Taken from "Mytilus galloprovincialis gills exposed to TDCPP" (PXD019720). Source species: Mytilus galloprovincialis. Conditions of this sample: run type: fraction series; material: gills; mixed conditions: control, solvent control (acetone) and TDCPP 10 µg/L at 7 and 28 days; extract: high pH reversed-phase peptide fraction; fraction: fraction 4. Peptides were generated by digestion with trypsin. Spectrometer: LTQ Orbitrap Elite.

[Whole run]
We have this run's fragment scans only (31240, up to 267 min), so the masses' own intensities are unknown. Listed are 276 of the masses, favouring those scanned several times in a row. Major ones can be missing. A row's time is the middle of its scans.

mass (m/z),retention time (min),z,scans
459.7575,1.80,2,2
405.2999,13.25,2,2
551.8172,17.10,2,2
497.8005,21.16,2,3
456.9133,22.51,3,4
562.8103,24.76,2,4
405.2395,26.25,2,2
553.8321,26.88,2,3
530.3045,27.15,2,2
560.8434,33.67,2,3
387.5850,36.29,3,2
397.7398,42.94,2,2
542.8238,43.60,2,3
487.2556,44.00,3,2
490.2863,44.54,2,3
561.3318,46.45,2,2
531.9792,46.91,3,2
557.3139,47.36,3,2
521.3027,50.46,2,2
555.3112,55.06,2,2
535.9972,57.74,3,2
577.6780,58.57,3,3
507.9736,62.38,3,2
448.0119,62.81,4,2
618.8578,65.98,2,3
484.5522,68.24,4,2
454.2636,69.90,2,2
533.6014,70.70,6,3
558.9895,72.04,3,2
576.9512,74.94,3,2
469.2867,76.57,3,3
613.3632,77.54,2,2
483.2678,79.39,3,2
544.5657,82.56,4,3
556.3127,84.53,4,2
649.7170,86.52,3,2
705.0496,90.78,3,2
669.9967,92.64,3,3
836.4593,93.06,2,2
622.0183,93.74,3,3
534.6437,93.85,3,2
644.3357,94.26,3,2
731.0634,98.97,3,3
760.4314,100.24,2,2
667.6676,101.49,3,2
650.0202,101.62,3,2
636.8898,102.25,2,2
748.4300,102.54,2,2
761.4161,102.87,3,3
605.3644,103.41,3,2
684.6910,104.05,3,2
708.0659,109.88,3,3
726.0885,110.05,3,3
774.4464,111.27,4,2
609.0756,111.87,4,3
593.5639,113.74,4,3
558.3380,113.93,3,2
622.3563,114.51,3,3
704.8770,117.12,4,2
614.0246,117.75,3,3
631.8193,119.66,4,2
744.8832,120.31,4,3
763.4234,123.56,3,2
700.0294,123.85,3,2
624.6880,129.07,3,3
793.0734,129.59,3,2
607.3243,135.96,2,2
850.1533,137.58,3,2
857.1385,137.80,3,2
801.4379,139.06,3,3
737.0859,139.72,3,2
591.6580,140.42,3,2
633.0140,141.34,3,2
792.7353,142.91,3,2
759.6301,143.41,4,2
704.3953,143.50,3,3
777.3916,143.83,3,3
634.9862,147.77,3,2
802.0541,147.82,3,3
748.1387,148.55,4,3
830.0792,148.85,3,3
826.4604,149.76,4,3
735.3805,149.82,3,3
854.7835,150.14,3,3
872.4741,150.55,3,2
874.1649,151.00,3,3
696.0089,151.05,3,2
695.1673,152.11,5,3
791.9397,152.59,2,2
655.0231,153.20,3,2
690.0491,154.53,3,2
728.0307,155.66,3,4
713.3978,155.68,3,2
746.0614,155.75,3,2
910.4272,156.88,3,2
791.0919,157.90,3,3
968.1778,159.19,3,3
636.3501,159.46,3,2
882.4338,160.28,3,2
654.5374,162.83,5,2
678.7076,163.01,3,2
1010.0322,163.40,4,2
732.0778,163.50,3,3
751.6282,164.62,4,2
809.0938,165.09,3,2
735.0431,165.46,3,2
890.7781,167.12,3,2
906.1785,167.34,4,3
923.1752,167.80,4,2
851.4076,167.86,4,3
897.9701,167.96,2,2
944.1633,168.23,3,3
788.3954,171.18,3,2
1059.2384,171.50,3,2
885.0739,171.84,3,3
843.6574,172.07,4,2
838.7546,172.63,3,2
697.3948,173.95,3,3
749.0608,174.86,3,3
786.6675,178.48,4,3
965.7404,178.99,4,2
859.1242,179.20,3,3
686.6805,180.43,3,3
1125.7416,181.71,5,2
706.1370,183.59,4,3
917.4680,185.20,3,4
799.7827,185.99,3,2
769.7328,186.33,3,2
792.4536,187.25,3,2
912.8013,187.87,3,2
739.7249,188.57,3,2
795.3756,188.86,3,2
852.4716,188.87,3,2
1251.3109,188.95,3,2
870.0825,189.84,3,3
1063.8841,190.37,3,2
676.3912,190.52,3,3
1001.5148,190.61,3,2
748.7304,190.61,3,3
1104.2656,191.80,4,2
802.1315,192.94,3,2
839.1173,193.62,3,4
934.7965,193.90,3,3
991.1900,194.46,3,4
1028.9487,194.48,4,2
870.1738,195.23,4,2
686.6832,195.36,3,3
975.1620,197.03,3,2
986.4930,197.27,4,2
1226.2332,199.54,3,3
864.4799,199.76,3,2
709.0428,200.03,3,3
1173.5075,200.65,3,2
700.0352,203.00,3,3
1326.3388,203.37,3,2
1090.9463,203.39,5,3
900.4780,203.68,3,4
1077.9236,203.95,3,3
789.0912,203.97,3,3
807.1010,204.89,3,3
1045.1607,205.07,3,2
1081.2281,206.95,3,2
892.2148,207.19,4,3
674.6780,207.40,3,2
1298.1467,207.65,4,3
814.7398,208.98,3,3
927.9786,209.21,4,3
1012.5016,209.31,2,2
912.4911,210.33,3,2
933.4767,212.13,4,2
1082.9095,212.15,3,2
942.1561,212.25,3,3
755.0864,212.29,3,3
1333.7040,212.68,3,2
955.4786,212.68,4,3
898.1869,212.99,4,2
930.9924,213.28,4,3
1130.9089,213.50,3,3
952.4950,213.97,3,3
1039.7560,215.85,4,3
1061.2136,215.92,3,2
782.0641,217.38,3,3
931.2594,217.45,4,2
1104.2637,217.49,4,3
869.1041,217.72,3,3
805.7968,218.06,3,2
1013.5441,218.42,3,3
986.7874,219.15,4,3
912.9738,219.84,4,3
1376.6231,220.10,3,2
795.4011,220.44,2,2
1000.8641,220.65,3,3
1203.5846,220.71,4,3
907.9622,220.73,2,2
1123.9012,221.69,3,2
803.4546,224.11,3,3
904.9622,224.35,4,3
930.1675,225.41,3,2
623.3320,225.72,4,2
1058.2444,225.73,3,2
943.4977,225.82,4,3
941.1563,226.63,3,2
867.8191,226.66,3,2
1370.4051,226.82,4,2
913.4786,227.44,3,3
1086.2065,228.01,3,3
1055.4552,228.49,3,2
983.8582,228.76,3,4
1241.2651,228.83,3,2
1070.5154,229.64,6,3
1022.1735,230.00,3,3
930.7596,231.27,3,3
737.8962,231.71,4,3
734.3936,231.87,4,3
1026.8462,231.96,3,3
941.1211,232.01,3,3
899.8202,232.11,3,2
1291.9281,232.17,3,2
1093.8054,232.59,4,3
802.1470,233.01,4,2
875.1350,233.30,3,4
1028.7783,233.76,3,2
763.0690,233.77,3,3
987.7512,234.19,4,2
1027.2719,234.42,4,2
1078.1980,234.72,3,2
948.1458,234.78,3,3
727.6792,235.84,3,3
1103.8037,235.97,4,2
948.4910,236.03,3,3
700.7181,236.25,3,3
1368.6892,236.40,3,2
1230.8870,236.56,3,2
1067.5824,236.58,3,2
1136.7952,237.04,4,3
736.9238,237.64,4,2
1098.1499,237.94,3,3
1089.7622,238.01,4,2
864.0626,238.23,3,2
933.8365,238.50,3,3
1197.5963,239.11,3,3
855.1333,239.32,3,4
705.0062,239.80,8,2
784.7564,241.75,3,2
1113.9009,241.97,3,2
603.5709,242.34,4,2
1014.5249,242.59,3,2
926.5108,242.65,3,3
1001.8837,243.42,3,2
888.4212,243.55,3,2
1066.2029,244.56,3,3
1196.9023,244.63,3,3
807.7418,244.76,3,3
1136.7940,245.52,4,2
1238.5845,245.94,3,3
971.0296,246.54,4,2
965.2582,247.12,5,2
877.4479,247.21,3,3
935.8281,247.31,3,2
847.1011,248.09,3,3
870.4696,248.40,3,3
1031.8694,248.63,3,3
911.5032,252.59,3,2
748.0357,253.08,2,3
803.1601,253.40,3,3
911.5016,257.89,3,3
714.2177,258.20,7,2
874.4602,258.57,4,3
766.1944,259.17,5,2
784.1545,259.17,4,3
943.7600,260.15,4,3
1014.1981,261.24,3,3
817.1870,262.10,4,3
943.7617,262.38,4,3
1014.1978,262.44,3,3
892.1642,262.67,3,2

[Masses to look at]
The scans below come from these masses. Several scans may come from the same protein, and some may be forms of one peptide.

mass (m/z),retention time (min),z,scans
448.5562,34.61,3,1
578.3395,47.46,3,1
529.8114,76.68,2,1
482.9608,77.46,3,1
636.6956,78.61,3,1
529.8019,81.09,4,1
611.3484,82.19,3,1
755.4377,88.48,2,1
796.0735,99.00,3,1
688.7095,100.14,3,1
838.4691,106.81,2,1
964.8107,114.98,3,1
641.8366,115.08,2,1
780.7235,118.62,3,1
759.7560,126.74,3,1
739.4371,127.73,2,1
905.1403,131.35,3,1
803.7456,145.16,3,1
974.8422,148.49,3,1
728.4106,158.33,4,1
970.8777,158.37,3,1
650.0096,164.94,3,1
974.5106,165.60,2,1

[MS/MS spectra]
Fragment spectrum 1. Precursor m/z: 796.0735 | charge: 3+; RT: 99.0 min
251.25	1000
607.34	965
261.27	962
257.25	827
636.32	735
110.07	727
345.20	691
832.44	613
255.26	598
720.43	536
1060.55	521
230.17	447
Peak annotations: 110.07 -> imm. H | 230.17 -> intact tag | 345.20 -> b1 | 607.34 -> y3 | 636.32 -> b4 | 720.43 -> y4 | 832.44 -> b6 | 1060.55 -> b8
Top candidate: [TMT6plex]-N[Deamidated]GYAPVLDC[Carbamidomethyl]HTAHIAC[Carbamidomethyl]K[TMT6plex] (90%)

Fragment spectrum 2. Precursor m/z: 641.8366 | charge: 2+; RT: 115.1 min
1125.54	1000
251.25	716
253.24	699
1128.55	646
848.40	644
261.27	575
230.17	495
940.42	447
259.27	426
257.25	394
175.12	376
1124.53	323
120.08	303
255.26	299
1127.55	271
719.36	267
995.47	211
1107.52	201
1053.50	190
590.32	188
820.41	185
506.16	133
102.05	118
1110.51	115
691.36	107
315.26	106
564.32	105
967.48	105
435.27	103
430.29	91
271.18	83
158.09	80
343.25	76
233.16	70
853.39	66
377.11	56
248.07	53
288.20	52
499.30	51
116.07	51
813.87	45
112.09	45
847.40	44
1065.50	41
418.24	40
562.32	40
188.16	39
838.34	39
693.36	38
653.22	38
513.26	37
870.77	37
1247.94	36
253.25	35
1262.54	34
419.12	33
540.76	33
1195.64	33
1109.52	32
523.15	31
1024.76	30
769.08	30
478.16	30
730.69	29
Peak annotations: 102.05 -> imm. E | 112.09 -> imm. R-NH3 | 120.08 -> imm. F | 158.09 -> y1-NH3 | 175.12 -> y1 | 230.17 -> intact tag | 271.18 -> y2-NH3 | 288.20 -> y2 | 315.26 -> a1 | 343.25 -> b1 | 377.11 -> int(SC[Carbamidomethyl]E) | 418.24 -> y3-NH3 | 419.12 -> int(C[Carbamidomethyl]EE) | 430.29 -> b2 | 435.27 -> y3 | 506.16 -> int(SC[Carbamidomethyl]EE) | 562.32 -> a3 | 564.32 -> y4 | 590.32 -> b3 | 691.36 -> a4 | 693.36 -> y5 | 719.36 -> b4 | 820.41 -> a5 | 848.40 -> b5 | 853.39 -> y6 | 940.42 -> y7 | 967.48 -> a6 | 995.47 -> b6
Top candidate: [TMT6plex]-ISC[Carbamidomethyl]EEFLR (99%)

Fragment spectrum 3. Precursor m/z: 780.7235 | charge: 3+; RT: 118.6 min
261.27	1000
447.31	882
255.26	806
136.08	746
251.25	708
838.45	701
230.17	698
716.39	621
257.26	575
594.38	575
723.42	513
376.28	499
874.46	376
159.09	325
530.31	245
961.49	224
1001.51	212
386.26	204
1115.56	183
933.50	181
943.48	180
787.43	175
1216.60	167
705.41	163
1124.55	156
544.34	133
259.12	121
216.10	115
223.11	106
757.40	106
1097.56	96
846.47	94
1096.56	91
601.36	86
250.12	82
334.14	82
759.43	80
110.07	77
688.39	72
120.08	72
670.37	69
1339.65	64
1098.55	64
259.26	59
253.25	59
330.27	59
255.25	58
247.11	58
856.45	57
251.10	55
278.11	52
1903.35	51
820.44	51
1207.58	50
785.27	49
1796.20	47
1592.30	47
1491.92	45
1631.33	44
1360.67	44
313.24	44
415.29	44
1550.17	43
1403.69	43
Peak annotations: 120.08 -> imm. F | 136.08 -> imm. Y | 159.09 -> imm. W | 216.10 -> int(TN) | 223.11 -> int(SY-CO) | 230.17 -> intact tag | 250.12 -> int(NY-CO) | 251.10 -> int(SY) | 278.11 -> int(NY) | 376.28 -> y1 | 415.29 -> int(K[TMT6plex]G) | 447.31 -> y2 | 530.31 -> int(K[TMT6plex]GD) | 544.34 -> b2 | 594.38 -> y3 | 705.41 -> y4-H2O | 716.39 -> b4 | 723.42 -> y4 | 759.43 -> a5 | 787.43 -> b5 | 820.44 -> y5-H2O | 838.45 -> y5 | 846.47 -> a6 | 856.45 -> b6-H2O | 874.46 -> b6 | 933.50 -> a7 | 943.48 -> b7-H2O | 961.49 -> b7 | 1001.51 -> y6 | 1096.56 -> a8 | 1097.56 -> y7-H2O | 1115.56 -> y7 | 1124.55 -> b8 | 1207.58 -> b9-H2O | 1216.60 -> y8 | 1339.65 -> b10
Top candidate: WK[TMT6plex]GDASSYTNYDEFAK[TMT6plex] (98%)

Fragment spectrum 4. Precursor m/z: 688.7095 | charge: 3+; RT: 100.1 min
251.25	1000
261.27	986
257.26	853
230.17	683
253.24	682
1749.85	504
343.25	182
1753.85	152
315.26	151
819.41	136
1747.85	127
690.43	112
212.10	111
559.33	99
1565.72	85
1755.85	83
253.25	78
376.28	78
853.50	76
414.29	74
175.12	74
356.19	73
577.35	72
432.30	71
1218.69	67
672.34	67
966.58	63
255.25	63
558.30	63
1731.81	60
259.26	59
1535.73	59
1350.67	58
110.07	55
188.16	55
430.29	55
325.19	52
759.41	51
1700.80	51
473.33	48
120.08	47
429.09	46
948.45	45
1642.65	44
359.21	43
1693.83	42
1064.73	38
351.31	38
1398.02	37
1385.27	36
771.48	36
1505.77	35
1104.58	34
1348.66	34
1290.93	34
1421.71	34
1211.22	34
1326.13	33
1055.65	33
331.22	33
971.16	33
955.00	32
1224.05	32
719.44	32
Peak annotations: 120.08 -> imm. F | 175.12 -> y1 | 230.17 -> intact tag | 315.26 -> a1 | 343.25 -> b1 | 356.19 -> y3-NH3 | 430.29 -> b2 | 558.30 -> y6 | 559.33 -> b3 | 672.34 -> y7 | 759.41 -> b5 | 819.41 -> y8 | 948.45 -> y9 | 1505.77 -> y12
Top candidate: [TMT6plex]-LSEAEK[TMT6plex]EFNAGGPTR (90%)

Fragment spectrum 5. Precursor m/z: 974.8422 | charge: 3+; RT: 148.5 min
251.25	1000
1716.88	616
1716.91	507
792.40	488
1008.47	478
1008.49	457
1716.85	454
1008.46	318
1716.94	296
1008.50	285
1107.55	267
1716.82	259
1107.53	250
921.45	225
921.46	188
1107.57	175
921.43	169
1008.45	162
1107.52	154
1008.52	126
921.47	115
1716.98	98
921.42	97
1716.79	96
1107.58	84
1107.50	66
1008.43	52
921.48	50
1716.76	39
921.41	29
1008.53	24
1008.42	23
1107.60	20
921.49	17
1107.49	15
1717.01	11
Peak annotations: 792.40 -> b5 | 921.46 -> b6 | 1008.49 -> b7 | 1107.55 -> b8 | 1716.88 -> y12
Top candidate: [TMT6plex]-YGNIDESVVPPC[Carbamidomethyl]EC[Carbamidomethyl]LK[TMT6plex]DTVIR (90%)

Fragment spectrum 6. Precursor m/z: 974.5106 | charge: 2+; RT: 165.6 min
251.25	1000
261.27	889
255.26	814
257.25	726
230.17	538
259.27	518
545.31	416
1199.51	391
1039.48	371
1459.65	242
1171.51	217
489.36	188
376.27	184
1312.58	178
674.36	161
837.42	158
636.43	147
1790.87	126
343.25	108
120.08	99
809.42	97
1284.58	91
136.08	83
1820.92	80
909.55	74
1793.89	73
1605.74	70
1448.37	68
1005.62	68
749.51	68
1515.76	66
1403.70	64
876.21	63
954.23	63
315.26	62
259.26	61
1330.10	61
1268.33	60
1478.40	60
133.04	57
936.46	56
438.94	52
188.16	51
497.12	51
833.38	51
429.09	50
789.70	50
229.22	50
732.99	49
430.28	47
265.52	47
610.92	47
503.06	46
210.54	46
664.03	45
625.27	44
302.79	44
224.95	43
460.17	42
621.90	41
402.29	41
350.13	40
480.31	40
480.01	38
Peak annotations: 120.08 -> imm. F | 133.04 -> imm. C(cam) | 136.08 -> imm. Y | 230.17 -> intact tag | 315.26 -> a1 | 343.25 -> b1 | 376.27 -> y1 | 402.29 -> a2 | 430.28 -> b2 | 489.36 -> y2 | 545.31 -> b3 | 636.43 -> y3 | 674.36 -> b4 | 749.51 -> y4 | 809.42 -> a5 | 837.42 -> b5 | 909.55 -> y5 | 1039.48 -> b7 | 1171.51 -> a8 | 1199.51 -> b8 | 1312.58 -> b9 | 1403.70 -> y9 | 1459.65 -> b10 | 1605.74 -> y11
Top candidate: [TMT6plex]-LSDEYSDC[Carbamidomethyl]IFLK[TMT6plex] (99%)

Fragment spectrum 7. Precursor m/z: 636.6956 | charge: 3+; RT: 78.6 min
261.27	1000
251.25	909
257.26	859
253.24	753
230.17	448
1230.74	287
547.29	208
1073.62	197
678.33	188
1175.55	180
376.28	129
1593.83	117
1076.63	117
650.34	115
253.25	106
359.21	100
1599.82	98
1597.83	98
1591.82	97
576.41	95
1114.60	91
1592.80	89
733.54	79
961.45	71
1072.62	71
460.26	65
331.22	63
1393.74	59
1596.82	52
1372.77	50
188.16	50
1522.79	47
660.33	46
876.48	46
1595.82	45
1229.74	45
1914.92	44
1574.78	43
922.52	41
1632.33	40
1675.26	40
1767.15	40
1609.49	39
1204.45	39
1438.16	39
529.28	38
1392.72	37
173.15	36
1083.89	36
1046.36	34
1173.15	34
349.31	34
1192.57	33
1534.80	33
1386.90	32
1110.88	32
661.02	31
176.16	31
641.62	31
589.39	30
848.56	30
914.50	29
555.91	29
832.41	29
Peak annotations: 230.17 -> intact tag | 331.22 -> a1 | 359.21 -> b1 | 376.28 -> y1 | 460.26 -> b2 | 529.28 -> b3-H2O | 547.29 -> b3 | 650.34 -> a4 | 660.33 -> b4-H2O | 678.33 -> b4 | 733.54 -> y2 | 832.41 -> b6 | 848.56 -> y3 | 961.45 -> b7 | 1175.55 -> b9 | 1230.74 -> y7
Top candidate: [TMT6plex]-ETSMPGEVDK[TMT6plex]K[TMT6plex] (99%)

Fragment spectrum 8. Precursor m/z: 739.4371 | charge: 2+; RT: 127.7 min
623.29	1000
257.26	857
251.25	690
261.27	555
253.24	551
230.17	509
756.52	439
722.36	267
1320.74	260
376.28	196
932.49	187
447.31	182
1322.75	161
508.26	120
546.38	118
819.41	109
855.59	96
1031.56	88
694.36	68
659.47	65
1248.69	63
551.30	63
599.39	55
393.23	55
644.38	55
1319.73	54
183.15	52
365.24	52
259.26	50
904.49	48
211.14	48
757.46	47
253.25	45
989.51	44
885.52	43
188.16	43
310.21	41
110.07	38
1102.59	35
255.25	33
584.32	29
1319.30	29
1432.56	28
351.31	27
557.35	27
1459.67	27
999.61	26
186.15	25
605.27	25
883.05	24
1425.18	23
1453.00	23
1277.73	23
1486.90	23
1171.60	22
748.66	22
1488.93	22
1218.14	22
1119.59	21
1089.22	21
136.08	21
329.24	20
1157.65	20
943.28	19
Peak annotations: 136.08 -> imm. Y | 230.17 -> intact tag | 310.21 -> int(VPL) | 365.24 -> a1 | 376.28 -> y1 | 393.23 -> b1 | 447.31 -> y2 | 508.26 -> b2 | 546.38 -> y3 | 605.27 -> b3-H2O | 623.29 -> b3 | 659.47 -> y4 | 694.36 -> a4 | 722.36 -> b4 | 756.52 -> y5 | 819.41 -> b5 | 855.59 -> y6 | 904.49 -> a6 | 932.49 -> b6 | 1031.56 -> b7 | 1102.59 -> b8
Top candidate: [TMT6plex]-YDDVPLVAK[TMT6plex] (99%)

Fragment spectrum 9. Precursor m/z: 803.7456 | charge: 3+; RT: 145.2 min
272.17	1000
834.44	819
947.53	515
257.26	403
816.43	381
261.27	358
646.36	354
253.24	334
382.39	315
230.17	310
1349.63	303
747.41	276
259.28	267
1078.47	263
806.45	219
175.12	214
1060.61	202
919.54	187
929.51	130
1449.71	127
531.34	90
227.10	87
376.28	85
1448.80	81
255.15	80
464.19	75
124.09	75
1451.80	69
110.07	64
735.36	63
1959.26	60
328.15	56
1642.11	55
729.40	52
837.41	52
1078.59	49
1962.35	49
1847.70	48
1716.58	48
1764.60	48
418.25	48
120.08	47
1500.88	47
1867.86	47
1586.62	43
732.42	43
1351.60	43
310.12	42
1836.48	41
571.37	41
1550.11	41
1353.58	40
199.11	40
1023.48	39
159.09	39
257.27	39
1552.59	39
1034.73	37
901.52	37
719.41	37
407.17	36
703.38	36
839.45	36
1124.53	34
Peak annotations: 110.07 -> imm. H | 159.09 -> imm. W | 175.12 -> y1 | 199.11 -> int(PE-CO) | 227.10 -> int(PE) | 230.17 -> intact tag | 255.15 -> y2-NH3 | 272.17 -> y2 | 310.12 -> int(HGD) | 328.15 -> int(PET) | 407.17 -> int(PHGD) | 418.25 -> b2 | 531.34 -> b3 | 646.36 -> b4 | 719.41 -> a5 | 729.40 -> b5-H2O | 735.36 -> y7 | 747.41 -> b5 | 806.45 -> a6 | 816.43 -> b6-H2O | 834.44 -> b6 | 919.54 -> a7 | 929.51 -> b7-H2O | 947.53 -> b7 | 1060.61 -> b8 | 1349.63 -> y12
Top candidate: [TMT6plex]-TSLDTSLIPETWTGPHGDPR (99%)

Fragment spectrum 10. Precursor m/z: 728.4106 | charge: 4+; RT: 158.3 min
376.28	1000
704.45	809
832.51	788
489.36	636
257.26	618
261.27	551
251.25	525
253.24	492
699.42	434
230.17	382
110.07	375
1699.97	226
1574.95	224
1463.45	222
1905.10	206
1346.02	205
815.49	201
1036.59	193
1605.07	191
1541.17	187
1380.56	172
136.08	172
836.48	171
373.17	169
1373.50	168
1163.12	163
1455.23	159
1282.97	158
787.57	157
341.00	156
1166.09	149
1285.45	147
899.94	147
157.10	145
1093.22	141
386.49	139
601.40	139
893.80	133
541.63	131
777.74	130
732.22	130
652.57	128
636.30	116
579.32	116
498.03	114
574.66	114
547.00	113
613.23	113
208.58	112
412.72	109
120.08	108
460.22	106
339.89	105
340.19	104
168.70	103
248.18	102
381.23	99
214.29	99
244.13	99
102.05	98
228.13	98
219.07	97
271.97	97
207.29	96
Peak annotations: 102.05 -> imm. E | 110.07 -> imm. H | 230.17 -> intact tag | 373.17 -> int(TGVD) | 376.28 -> y1 | 489.36 -> y2 | 699.42 -> b4 | 704.45 -> y4 | 815.49 -> y5-NH3 | 832.51 -> y5 | 836.48 -> b5 | 1036.59 -> b7
Top candidate: [TMT6plex]-LQVEHTVTEEVTGVDLVQSQIK[TMT6plex] (90%)

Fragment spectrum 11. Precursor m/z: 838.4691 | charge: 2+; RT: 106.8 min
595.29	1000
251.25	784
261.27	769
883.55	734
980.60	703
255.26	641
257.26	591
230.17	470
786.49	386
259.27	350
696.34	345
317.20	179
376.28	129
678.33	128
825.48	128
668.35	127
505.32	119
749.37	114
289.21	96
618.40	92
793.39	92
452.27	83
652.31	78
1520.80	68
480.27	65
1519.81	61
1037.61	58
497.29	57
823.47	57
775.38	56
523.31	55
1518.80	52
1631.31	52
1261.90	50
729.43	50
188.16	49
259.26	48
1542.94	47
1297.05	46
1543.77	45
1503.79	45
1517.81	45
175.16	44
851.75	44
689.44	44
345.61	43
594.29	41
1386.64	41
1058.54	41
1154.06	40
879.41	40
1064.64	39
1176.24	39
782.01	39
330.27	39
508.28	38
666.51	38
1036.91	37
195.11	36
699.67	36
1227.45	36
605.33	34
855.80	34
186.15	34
Peak annotations: 195.11 -> int(PP) | 230.17 -> intact tag | 289.21 -> a1 | 317.20 -> b1 | 376.28 -> y1 | 452.27 -> a2 | 480.27 -> b2 | 505.32 -> y2 | 508.28 -> int(PPALE) | 595.29 -> b3 | 605.33 -> int(PPPALE) | 618.40 -> y3 | 668.35 -> a4 | 678.33 -> b4-H2O | 689.44 -> y4 | 696.34 -> b4 | 775.38 -> b5-H2O | 786.49 -> y5 | 793.39 -> b5 | 883.55 -> y6 | 980.60 -> y7 | 1058.54 -> b8
Top candidate: [TMT6plex]-SYDTPPPALEK[TMT6plex] (99%)

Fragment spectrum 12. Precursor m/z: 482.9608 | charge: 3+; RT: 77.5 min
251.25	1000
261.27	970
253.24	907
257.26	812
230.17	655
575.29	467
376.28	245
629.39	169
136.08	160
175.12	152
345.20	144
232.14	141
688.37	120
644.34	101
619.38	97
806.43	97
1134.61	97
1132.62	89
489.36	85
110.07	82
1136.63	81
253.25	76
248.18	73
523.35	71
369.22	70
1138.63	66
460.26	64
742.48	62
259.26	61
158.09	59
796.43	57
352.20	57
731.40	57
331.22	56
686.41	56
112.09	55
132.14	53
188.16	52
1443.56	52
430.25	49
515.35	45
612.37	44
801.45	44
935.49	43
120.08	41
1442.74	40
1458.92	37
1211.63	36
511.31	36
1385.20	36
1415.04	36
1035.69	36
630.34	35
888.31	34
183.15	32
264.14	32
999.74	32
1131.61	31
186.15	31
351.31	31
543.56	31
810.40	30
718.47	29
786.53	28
Peak annotations: 112.09 -> imm. R-NH3 | 230.17 -> intact tag | 331.22 -> b1 | 376.28 -> y1 | 460.26 -> b2 | 515.35 -> y2-NH3 | 575.29 -> b3 | 629.39 -> y3-NH3 | 688.37 -> b4 | 742.48 -> y4-NH3 | 801.45 -> b5
Top candidate: [TMT6plex]-TEDLLNRK[TMT6plex] (90%)

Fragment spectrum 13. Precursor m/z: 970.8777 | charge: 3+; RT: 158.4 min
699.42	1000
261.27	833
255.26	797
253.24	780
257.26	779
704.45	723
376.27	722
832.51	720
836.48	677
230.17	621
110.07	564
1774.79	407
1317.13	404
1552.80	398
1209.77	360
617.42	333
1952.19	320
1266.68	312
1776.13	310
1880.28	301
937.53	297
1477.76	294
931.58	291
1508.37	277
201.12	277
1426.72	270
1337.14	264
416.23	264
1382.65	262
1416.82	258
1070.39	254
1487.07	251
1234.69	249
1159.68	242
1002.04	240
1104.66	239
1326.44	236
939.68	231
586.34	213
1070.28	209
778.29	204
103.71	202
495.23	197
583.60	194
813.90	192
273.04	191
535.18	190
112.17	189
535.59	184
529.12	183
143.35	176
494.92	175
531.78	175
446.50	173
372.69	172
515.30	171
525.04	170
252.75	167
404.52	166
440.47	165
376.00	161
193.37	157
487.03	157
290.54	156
Same neutral mass as scan 10, in a different charge state and at about the same time. Shared peaks include scan 10's b4, b5, y1, y4 and y5.
Peak annotations: 110.07 -> imm. H | 230.17 -> intact tag | 376.27 -> y1 | 617.42 -> y3 | 699.42 -> b4 | 704.45 -> y4 | 832.51 -> y5 | 836.48 -> b5 | 931.58 -> y6 | 937.53 -> b6 | 1159.68 -> y8 | 1266.68 -> b9 | 1416.82 -> y11 | 1477.76 -> b11-NH3
Top candidate: [TMT6plex]-LQVEHTVTEEVTGVDLVQSQIK[TMT6plex] (99%)

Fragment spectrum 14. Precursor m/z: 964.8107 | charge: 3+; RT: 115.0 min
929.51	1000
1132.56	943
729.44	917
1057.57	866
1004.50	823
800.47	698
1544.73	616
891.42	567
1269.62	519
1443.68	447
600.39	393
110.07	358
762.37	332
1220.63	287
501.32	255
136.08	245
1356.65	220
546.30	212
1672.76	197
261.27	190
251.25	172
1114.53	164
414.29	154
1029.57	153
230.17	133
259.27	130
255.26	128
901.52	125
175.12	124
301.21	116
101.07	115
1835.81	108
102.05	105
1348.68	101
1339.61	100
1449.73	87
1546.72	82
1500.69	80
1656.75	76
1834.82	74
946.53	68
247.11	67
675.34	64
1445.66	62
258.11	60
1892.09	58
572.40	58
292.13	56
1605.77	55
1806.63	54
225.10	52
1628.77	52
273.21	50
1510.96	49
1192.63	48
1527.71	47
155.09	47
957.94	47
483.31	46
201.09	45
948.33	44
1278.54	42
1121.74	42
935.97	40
Peak annotations: 101.07 -> imm. Q | 102.05 -> imm. E | 110.07 -> imm. H | 136.08 -> imm. Y | 175.12 -> y1 | 201.09 -> int(EA) | 225.10 -> int(SH) | 230.17 -> intact tag | 258.11 -> int(EQ) | 273.21 -> a1 | 292.13 -> int(QY) | 301.21 -> b1 | 414.29 -> b2 | 483.31 -> b3-H2O | 501.32 -> b3 | 546.30 -> y5 | 572.40 -> a4 | 600.39 -> b4 | 675.34 -> y6 | 729.44 -> b5 | 762.37 -> y7 | 800.47 -> b6 | 891.42 -> y8 | 901.52 -> a7 | 929.51 -> b7 | 935.97 -> b15-H2O 2+ | 1004.50 -> y9 | 1057.57 -> b8 | 1132.56 -> y10 | 1220.63 -> b9 | 1269.62 -> y11 | 1339.61 -> y12-NH3 | 1348.68 -> b10 | 1356.65 -> y12 | 1443.68 -> y13 | 1527.71 -> y14-NH3 | 1544.73 -> y14
Top candidate: [TMT6plex]-ALSVEAEQYQTSSHQLESEGSNLR (99%)

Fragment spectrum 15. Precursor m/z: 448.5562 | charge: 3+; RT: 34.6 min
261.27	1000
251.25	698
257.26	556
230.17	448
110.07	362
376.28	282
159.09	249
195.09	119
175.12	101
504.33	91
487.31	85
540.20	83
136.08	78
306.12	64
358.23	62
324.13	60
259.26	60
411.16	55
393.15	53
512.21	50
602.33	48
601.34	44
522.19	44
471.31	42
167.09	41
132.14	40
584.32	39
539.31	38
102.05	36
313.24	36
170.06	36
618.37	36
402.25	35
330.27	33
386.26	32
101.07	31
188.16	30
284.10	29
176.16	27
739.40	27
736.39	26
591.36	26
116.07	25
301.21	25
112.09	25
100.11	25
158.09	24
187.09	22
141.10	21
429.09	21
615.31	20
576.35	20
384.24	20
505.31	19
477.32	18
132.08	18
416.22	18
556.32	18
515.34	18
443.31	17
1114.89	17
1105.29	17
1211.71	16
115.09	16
Peak annotations: 101.07 -> imm. Q | 102.05 -> imm. E | 110.07 -> imm. H | 159.09 -> imm. W | 167.09 -> a2 | 195.09 -> b2 | 230.17 -> intact tag | 306.12 -> b3-H2O | 324.13 -> b3 | 376.28 -> y1 | 393.15 -> b4-H2O | 411.16 -> b4 | 487.31 -> y2-NH3 | 504.33 -> y2 | 512.21 -> a5 | 522.19 -> b5-H2O | 540.20 -> b5
Top candidate: HGESEWNQK[TMT6plex] (99%)

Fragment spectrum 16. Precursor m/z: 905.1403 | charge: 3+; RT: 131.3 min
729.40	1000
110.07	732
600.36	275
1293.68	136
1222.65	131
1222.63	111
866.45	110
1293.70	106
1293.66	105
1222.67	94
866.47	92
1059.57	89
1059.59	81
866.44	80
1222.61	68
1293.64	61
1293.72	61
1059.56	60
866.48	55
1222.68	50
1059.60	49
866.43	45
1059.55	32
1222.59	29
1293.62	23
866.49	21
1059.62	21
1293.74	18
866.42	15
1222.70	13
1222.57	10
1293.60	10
Peak annotations: 110.07 -> imm. H | 600.36 -> b3 | 729.40 -> b4 | 866.45 -> b5 | 1059.57 -> y9 | 1222.65 -> y10 | 1293.68 -> y11
Top candidate: [TMT6plex]-EIQEHLNAQQAYELQVSNLTR (90%)

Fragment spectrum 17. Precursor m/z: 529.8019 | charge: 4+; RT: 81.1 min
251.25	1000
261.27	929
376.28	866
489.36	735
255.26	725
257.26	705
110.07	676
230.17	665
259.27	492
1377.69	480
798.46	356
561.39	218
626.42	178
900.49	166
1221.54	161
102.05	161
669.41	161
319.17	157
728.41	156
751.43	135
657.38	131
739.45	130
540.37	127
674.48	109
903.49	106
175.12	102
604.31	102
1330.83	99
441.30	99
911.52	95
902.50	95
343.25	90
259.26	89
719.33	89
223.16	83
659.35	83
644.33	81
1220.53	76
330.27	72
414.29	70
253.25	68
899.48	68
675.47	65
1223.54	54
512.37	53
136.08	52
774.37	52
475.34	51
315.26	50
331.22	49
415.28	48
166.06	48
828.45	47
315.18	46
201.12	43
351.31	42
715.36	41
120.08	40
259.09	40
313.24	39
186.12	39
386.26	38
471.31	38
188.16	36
Peak annotations: 102.05 -> imm. E | 110.07 -> imm. H | 230.17 -> intact tag | 331.22 -> b1 | 376.28 -> y1 | 489.36 -> y2 | 604.31 -> b4 | 626.42 -> y3 | 659.35 -> int(DGK[TMT6plex]E) | 719.33 -> b5 | 1377.69 -> b9
Top candidate: [TMT6plex]-TTGDDGK[TMT6plex]EDIHLK[TMT6plex] (99%)

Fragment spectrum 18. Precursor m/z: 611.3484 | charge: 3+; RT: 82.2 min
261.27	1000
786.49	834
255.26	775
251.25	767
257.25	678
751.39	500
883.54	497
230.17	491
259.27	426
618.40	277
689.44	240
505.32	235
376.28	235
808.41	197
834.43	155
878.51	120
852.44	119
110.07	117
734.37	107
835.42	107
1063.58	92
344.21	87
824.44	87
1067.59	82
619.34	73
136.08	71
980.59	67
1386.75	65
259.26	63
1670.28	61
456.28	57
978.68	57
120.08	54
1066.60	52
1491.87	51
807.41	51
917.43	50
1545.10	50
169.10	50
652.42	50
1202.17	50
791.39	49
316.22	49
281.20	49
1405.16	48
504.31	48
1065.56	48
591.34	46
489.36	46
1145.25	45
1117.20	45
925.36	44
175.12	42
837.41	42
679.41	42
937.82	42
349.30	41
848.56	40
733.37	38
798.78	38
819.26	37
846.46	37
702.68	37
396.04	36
Against scan 11, this peptide measures about 156.10 Da heavier. The peaks in common include scan 11's y1, y2, y3, y4, y5, y6 and y7. Shifted by that mass: scan 11's b3 to 751.39 (b4 here), b4 to 852.44 (b5 here).
Peak annotations: 136.08 -> imm. Y | 230.17 -> intact tag | 376.28 -> y1 | 456.28 -> b2-NH3 | 505.32 -> y2 | 618.40 -> y3 | 619.34 -> b3-NH3 | 689.44 -> y4 | 734.37 -> b4-NH3 | 751.39 -> b4 | 786.49 -> y5 | 824.44 -> a5 | 834.43 -> b5-H2O | 835.42 -> b5-NH3 | 852.44 -> b5 | 883.54 -> y6 | 980.59 -> y7
Top candidate: [TMT6plex]-RSYDTPPPALEK[TMT6plex] (99%)

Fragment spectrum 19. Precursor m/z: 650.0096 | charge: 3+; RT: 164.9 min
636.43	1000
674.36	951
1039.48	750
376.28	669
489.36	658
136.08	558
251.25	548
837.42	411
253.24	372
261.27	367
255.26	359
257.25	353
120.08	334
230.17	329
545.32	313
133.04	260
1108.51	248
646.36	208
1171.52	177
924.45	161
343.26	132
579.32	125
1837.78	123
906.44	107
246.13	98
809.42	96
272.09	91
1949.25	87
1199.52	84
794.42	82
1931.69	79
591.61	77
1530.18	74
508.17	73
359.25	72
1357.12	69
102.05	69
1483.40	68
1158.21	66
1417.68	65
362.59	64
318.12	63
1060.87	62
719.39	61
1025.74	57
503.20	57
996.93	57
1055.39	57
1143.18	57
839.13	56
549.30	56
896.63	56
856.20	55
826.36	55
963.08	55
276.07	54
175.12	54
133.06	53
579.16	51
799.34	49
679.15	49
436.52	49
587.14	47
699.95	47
Same neutral mass as scan 6, at another charge. The peaks in common include scan 6's b3, b4, b5, b7, b8, y1, y2 and y3.
Peak annotations: 102.05 -> imm. E | 120.08 -> imm. F | 133.04 -> imm. C(cam) | 136.08 -> imm. Y | 230.17 -> intact tag | 276.07 -> int(DC[Carbamidomethyl]) | 343.26 -> b1 | 359.25 -> y1-NH3 | 376.28 -> y1 | 489.36 -> y2 | 545.32 -> b3 | 636.43 -> y3 | 646.36 -> a4 | 674.36 -> b4 | 809.42 -> a5 | 837.42 -> b5 | 906.44 -> b6-H2O | 924.45 -> b6 | 1039.48 -> b7 | 1171.52 -> a8 | 1199.52 -> b8
Top candidate: [TMT6plex]-LSDEYSDC[Carbamidomethyl]IFLK[TMT6plex] (99%)

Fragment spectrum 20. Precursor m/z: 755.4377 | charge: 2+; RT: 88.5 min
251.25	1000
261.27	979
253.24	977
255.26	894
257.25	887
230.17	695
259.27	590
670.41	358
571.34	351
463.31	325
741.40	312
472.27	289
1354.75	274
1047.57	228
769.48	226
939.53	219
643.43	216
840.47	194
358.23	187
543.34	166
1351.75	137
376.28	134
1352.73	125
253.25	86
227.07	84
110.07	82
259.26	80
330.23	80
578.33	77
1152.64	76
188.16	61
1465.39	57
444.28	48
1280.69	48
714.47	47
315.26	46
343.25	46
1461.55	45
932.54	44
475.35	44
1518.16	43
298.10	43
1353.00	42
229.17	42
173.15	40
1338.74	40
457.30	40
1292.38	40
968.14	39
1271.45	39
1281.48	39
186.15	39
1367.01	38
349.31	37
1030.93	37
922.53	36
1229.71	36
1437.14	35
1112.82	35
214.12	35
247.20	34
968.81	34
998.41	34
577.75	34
Peak annotations: 230.17 -> intact tag | 330.23 -> a1 | 358.23 -> b1 | 376.28 -> y1 | 444.28 -> a2 | 463.31 -> y2 | 472.27 -> b2 | 543.34 -> a3 | 571.34 -> b3 | 578.33 -> y3 | 670.41 -> b4 | 741.40 -> y4 | 769.48 -> b5 | 840.47 -> y5 | 932.54 -> b6 | 939.53 -> y6 | 1047.57 -> b7 | 1152.64 -> y8
Top candidate: [TMT6plex]-QNVVVYDSK[TMT6plex] (99%)

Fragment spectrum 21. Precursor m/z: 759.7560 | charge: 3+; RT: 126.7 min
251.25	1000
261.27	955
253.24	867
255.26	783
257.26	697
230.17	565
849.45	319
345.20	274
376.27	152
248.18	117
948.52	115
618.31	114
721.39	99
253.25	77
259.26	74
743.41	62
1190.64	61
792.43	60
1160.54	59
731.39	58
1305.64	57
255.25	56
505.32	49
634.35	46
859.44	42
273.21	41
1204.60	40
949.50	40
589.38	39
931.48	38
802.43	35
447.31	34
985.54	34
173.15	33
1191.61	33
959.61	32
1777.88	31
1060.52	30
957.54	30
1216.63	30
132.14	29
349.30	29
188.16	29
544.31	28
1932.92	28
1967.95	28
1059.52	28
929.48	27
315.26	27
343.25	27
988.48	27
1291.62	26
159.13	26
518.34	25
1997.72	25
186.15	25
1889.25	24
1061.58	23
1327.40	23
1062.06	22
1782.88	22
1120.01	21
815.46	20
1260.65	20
Peak annotations: 230.17 -> intact tag | 345.20 -> b1 | 376.27 -> y1 | 505.32 -> y2 | 544.31 -> b6 2+ | 634.35 -> y3 | 721.39 -> y4 | 743.41 -> b10 2+ | 792.43 -> y5 | 849.45 -> y6 | 931.48 -> y7-NH3 | 948.52 -> y7 | 1190.64 -> y9
Top candidate: [TMT6plex]-N[Deamidated]GNK[TMT6plex]VDEIVGASEEK[TMT6plex] (99%)

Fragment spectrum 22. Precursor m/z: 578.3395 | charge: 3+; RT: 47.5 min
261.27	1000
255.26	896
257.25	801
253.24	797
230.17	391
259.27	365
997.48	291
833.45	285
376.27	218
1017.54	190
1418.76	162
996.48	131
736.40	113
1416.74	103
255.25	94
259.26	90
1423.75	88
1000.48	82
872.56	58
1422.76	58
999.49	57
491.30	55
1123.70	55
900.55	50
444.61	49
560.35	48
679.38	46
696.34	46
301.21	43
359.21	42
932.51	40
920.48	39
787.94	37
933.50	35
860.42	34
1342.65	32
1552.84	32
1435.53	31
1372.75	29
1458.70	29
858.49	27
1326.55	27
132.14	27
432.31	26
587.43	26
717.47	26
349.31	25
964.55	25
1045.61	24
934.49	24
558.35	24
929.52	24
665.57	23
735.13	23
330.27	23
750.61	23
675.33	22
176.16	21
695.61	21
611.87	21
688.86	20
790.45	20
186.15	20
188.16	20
Peak annotations: 230.17 -> intact tag | 376.27 -> y1 | 491.30 -> y2 | 587.43 -> b1 | 679.38 -> y4 | 736.40 -> y5 | 833.45 -> y6 | 872.56 -> a4 | 900.55 -> b4 | 920.48 -> y7 | 1017.54 -> y8
Top candidate: [TMT6plex]-K[TMT6plex]EPSPGTSDK[TMT6plex] (90%)

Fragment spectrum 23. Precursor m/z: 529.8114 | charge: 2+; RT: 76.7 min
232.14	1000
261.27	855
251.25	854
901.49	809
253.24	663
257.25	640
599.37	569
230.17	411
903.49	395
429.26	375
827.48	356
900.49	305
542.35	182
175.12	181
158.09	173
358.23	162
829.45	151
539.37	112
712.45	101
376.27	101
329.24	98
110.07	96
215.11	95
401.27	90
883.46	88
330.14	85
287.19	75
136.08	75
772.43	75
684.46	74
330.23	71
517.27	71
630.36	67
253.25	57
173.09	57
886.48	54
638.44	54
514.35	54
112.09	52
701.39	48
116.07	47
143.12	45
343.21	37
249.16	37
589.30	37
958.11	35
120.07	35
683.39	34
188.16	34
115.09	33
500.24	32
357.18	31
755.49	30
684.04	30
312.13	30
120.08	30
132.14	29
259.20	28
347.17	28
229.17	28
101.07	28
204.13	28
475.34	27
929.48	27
Peak annotations: 112.09 -> imm. R-NH3 | 158.09 -> y1-NH3 | 175.12 -> y1 | 215.11 -> y2-NH3 | 230.17 -> intact tag | 232.14 -> y2 | 259.20 -> a1 | 287.19 -> b1 | 330.14 -> y3-NH3 | 330.23 -> a2 | 347.17 -> y3 | 358.23 -> b2 | 401.27 -> a3 | 429.26 -> b3 | 500.24 -> y5-NH3 | 514.35 -> a4 | 517.27 -> y5 | 542.35 -> b4 | 599.37 -> b5 | 630.36 -> y6 | 684.46 -> a6 | 701.39 -> y7 | 712.45 -> b6 | 772.43 -> y8 | 827.48 -> b7
Top candidate: [TMT6plex]-GAALGLDGR (99%)

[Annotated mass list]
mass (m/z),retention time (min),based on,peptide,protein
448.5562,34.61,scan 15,HGESEWNQK[TMT6plex],"phosphoglycerate mutase (2,3-diphosphoglycerate-dependent) (A0A8B6FA55)"
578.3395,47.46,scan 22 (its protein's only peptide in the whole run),[TMT6plex]-K[TMT6plex]EPSPGTSDK[TMT6plex],Uncharacterized protein (A0A8B6EUJ0) (rests on one peptide)
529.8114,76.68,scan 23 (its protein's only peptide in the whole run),[TMT6plex]-GAALGLDGR,Acetyl-CoA hydrolase (A0A8B6CDR5) (rests on one peptide)
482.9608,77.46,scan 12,[TMT6plex]-TEDLLNRK[TMT6plex],Fused (A0A8B6E5F5)
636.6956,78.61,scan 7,[TMT6plex]-ETSMPGEVDK[TMT6plex]K[TMT6plex],Lissencephaly-1 homolog (A0A8B6GU85)
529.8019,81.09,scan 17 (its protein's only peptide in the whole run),[TMT6plex]-TTGDDGK[TMT6plex]EDIHLK[TMT6plex],Dipeptidyl-peptidase III (A0A8B6BUP9) (rests on one peptide)
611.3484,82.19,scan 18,[TMT6plex]-RSYDTPPPALEK[TMT6plex],"phosphoglycerate mutase (2,3-diphosphoglycerate-dependent) (A0A8B6FA55)"
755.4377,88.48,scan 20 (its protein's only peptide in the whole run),[TMT6plex]-QNVVVYDSK[TMT6plex],Serine/threonine/tyrosine-interacting-like protein 1 (A0A8B6C3Y7) (rests on one peptide)
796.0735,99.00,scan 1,[TMT6plex]-N[Deamidated]GYAPVLDC[Carbamidomethyl]HTAHIAC[Carbamidomethyl]K[TMT6plex],EF1-alpha
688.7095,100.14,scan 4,[TMT6plex]-LSEAEK[TMT6plex]EFNAGGPTR,Lissencephaly-1 homolog (A0A8B6GU85)
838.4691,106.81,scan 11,[TMT6plex]-SYDTPPPALEK[TMT6plex],"phosphoglycerate mutase (2,3-diphosphoglycerate-dependent) (A0A8B6FA55)"
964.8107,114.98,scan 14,[TMT6plex]-ALSVEAEQYQTSSHQLESEGSNLR,Fused (A0A8B6E5F5)
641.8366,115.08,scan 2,[TMT6plex]-ISC[Carbamidomethyl]EEFLR,Sulfhydryl light chain (A0A8B6CFE5)
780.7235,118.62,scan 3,WK[TMT6plex]GDASSYTNYDEFAK[TMT6plex],Uncharacterized protein (A0A8B6G9E9)
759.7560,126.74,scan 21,[TMT6plex]-N[Deamidated]GNK[TMT6plex]VDEIVGASEEK[TMT6plex],Thioredoxin (A0A8B6H5W0)
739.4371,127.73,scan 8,[TMT6plex]-YDDVPLVAK[TMT6plex],Fibrinogen C-terminal domain-containing protein (A0A8B6G6L1)
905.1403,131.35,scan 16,[TMT6plex]-EIQEHLNAQQAYELQVSNLTR,Fused (A0A8B6E5F5)
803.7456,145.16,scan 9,[TMT6plex]-TSLDTSLIPETWTGPHGDPR,Caspase-3 (A0A8B6HAG3)
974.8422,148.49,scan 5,[TMT6plex]-YGNIDESVVPPC[Carbamidomethyl]EC[Carbamidomethyl]LK[TMT6plex]DTVIR,"phosphoglycerate mutase (2,3-diphosphoglycerate-dependent) (A0A8B6FA55)"
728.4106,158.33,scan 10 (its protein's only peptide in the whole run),[TMT6plex]-LQVEHTVTEEVTGVDLVQSQIK[TMT6plex],Pyruvate carboxylase (A0A8B6G4A3) (rests on one peptide)
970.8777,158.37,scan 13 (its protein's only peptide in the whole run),[TMT6plex]-LQVEHTVTEEVTGVDLVQSQIK[TMT6plex],Pyruvate carboxylase (A0A8B6G4A3) (rests on one peptide)
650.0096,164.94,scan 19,[TMT6plex]-LSDEYSDC[Carbamidomethyl]IFLK[TMT6plex],Thioredoxin (A0A8B6H5W0)
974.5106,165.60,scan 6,[TMT6plex]-LSDEYSDC[Carbamidomethyl]IFLK[TMT6plex],Thioredoxin (A0A8B6H5W0)

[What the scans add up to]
- Scans 4 and 7: 2 peptides of Lissencephaly-1 homolog (MGAL_10B066324, A0A8B6GU85). These scans cover residues 34-44 and 70-84 of its 412 residues.
- Scans 5, 11, 15 and 18: 4 peptides of phosphoglycerate mutase (2,3-diphosphoglycerate-dependent) (MGAL_10B040287, A0A8B6FA55). These scans cover residues 11-19, 117-128 and 140-160 of its 251 residues.
- Scans 6, 19 and 21: 2 peptides of Thioredoxin (MGAL_10B011122, A0A8B6H5W0). These scans cover residues 45-56 and 82-96 of its 105 residues.
- Scans 12, 14 and 16: 3 peptides of Fused (MGAL_10B022898, A0A8B6E5F5). These scans cover residues 928-935, 948-971 and 994-1014 of its 1267 residues.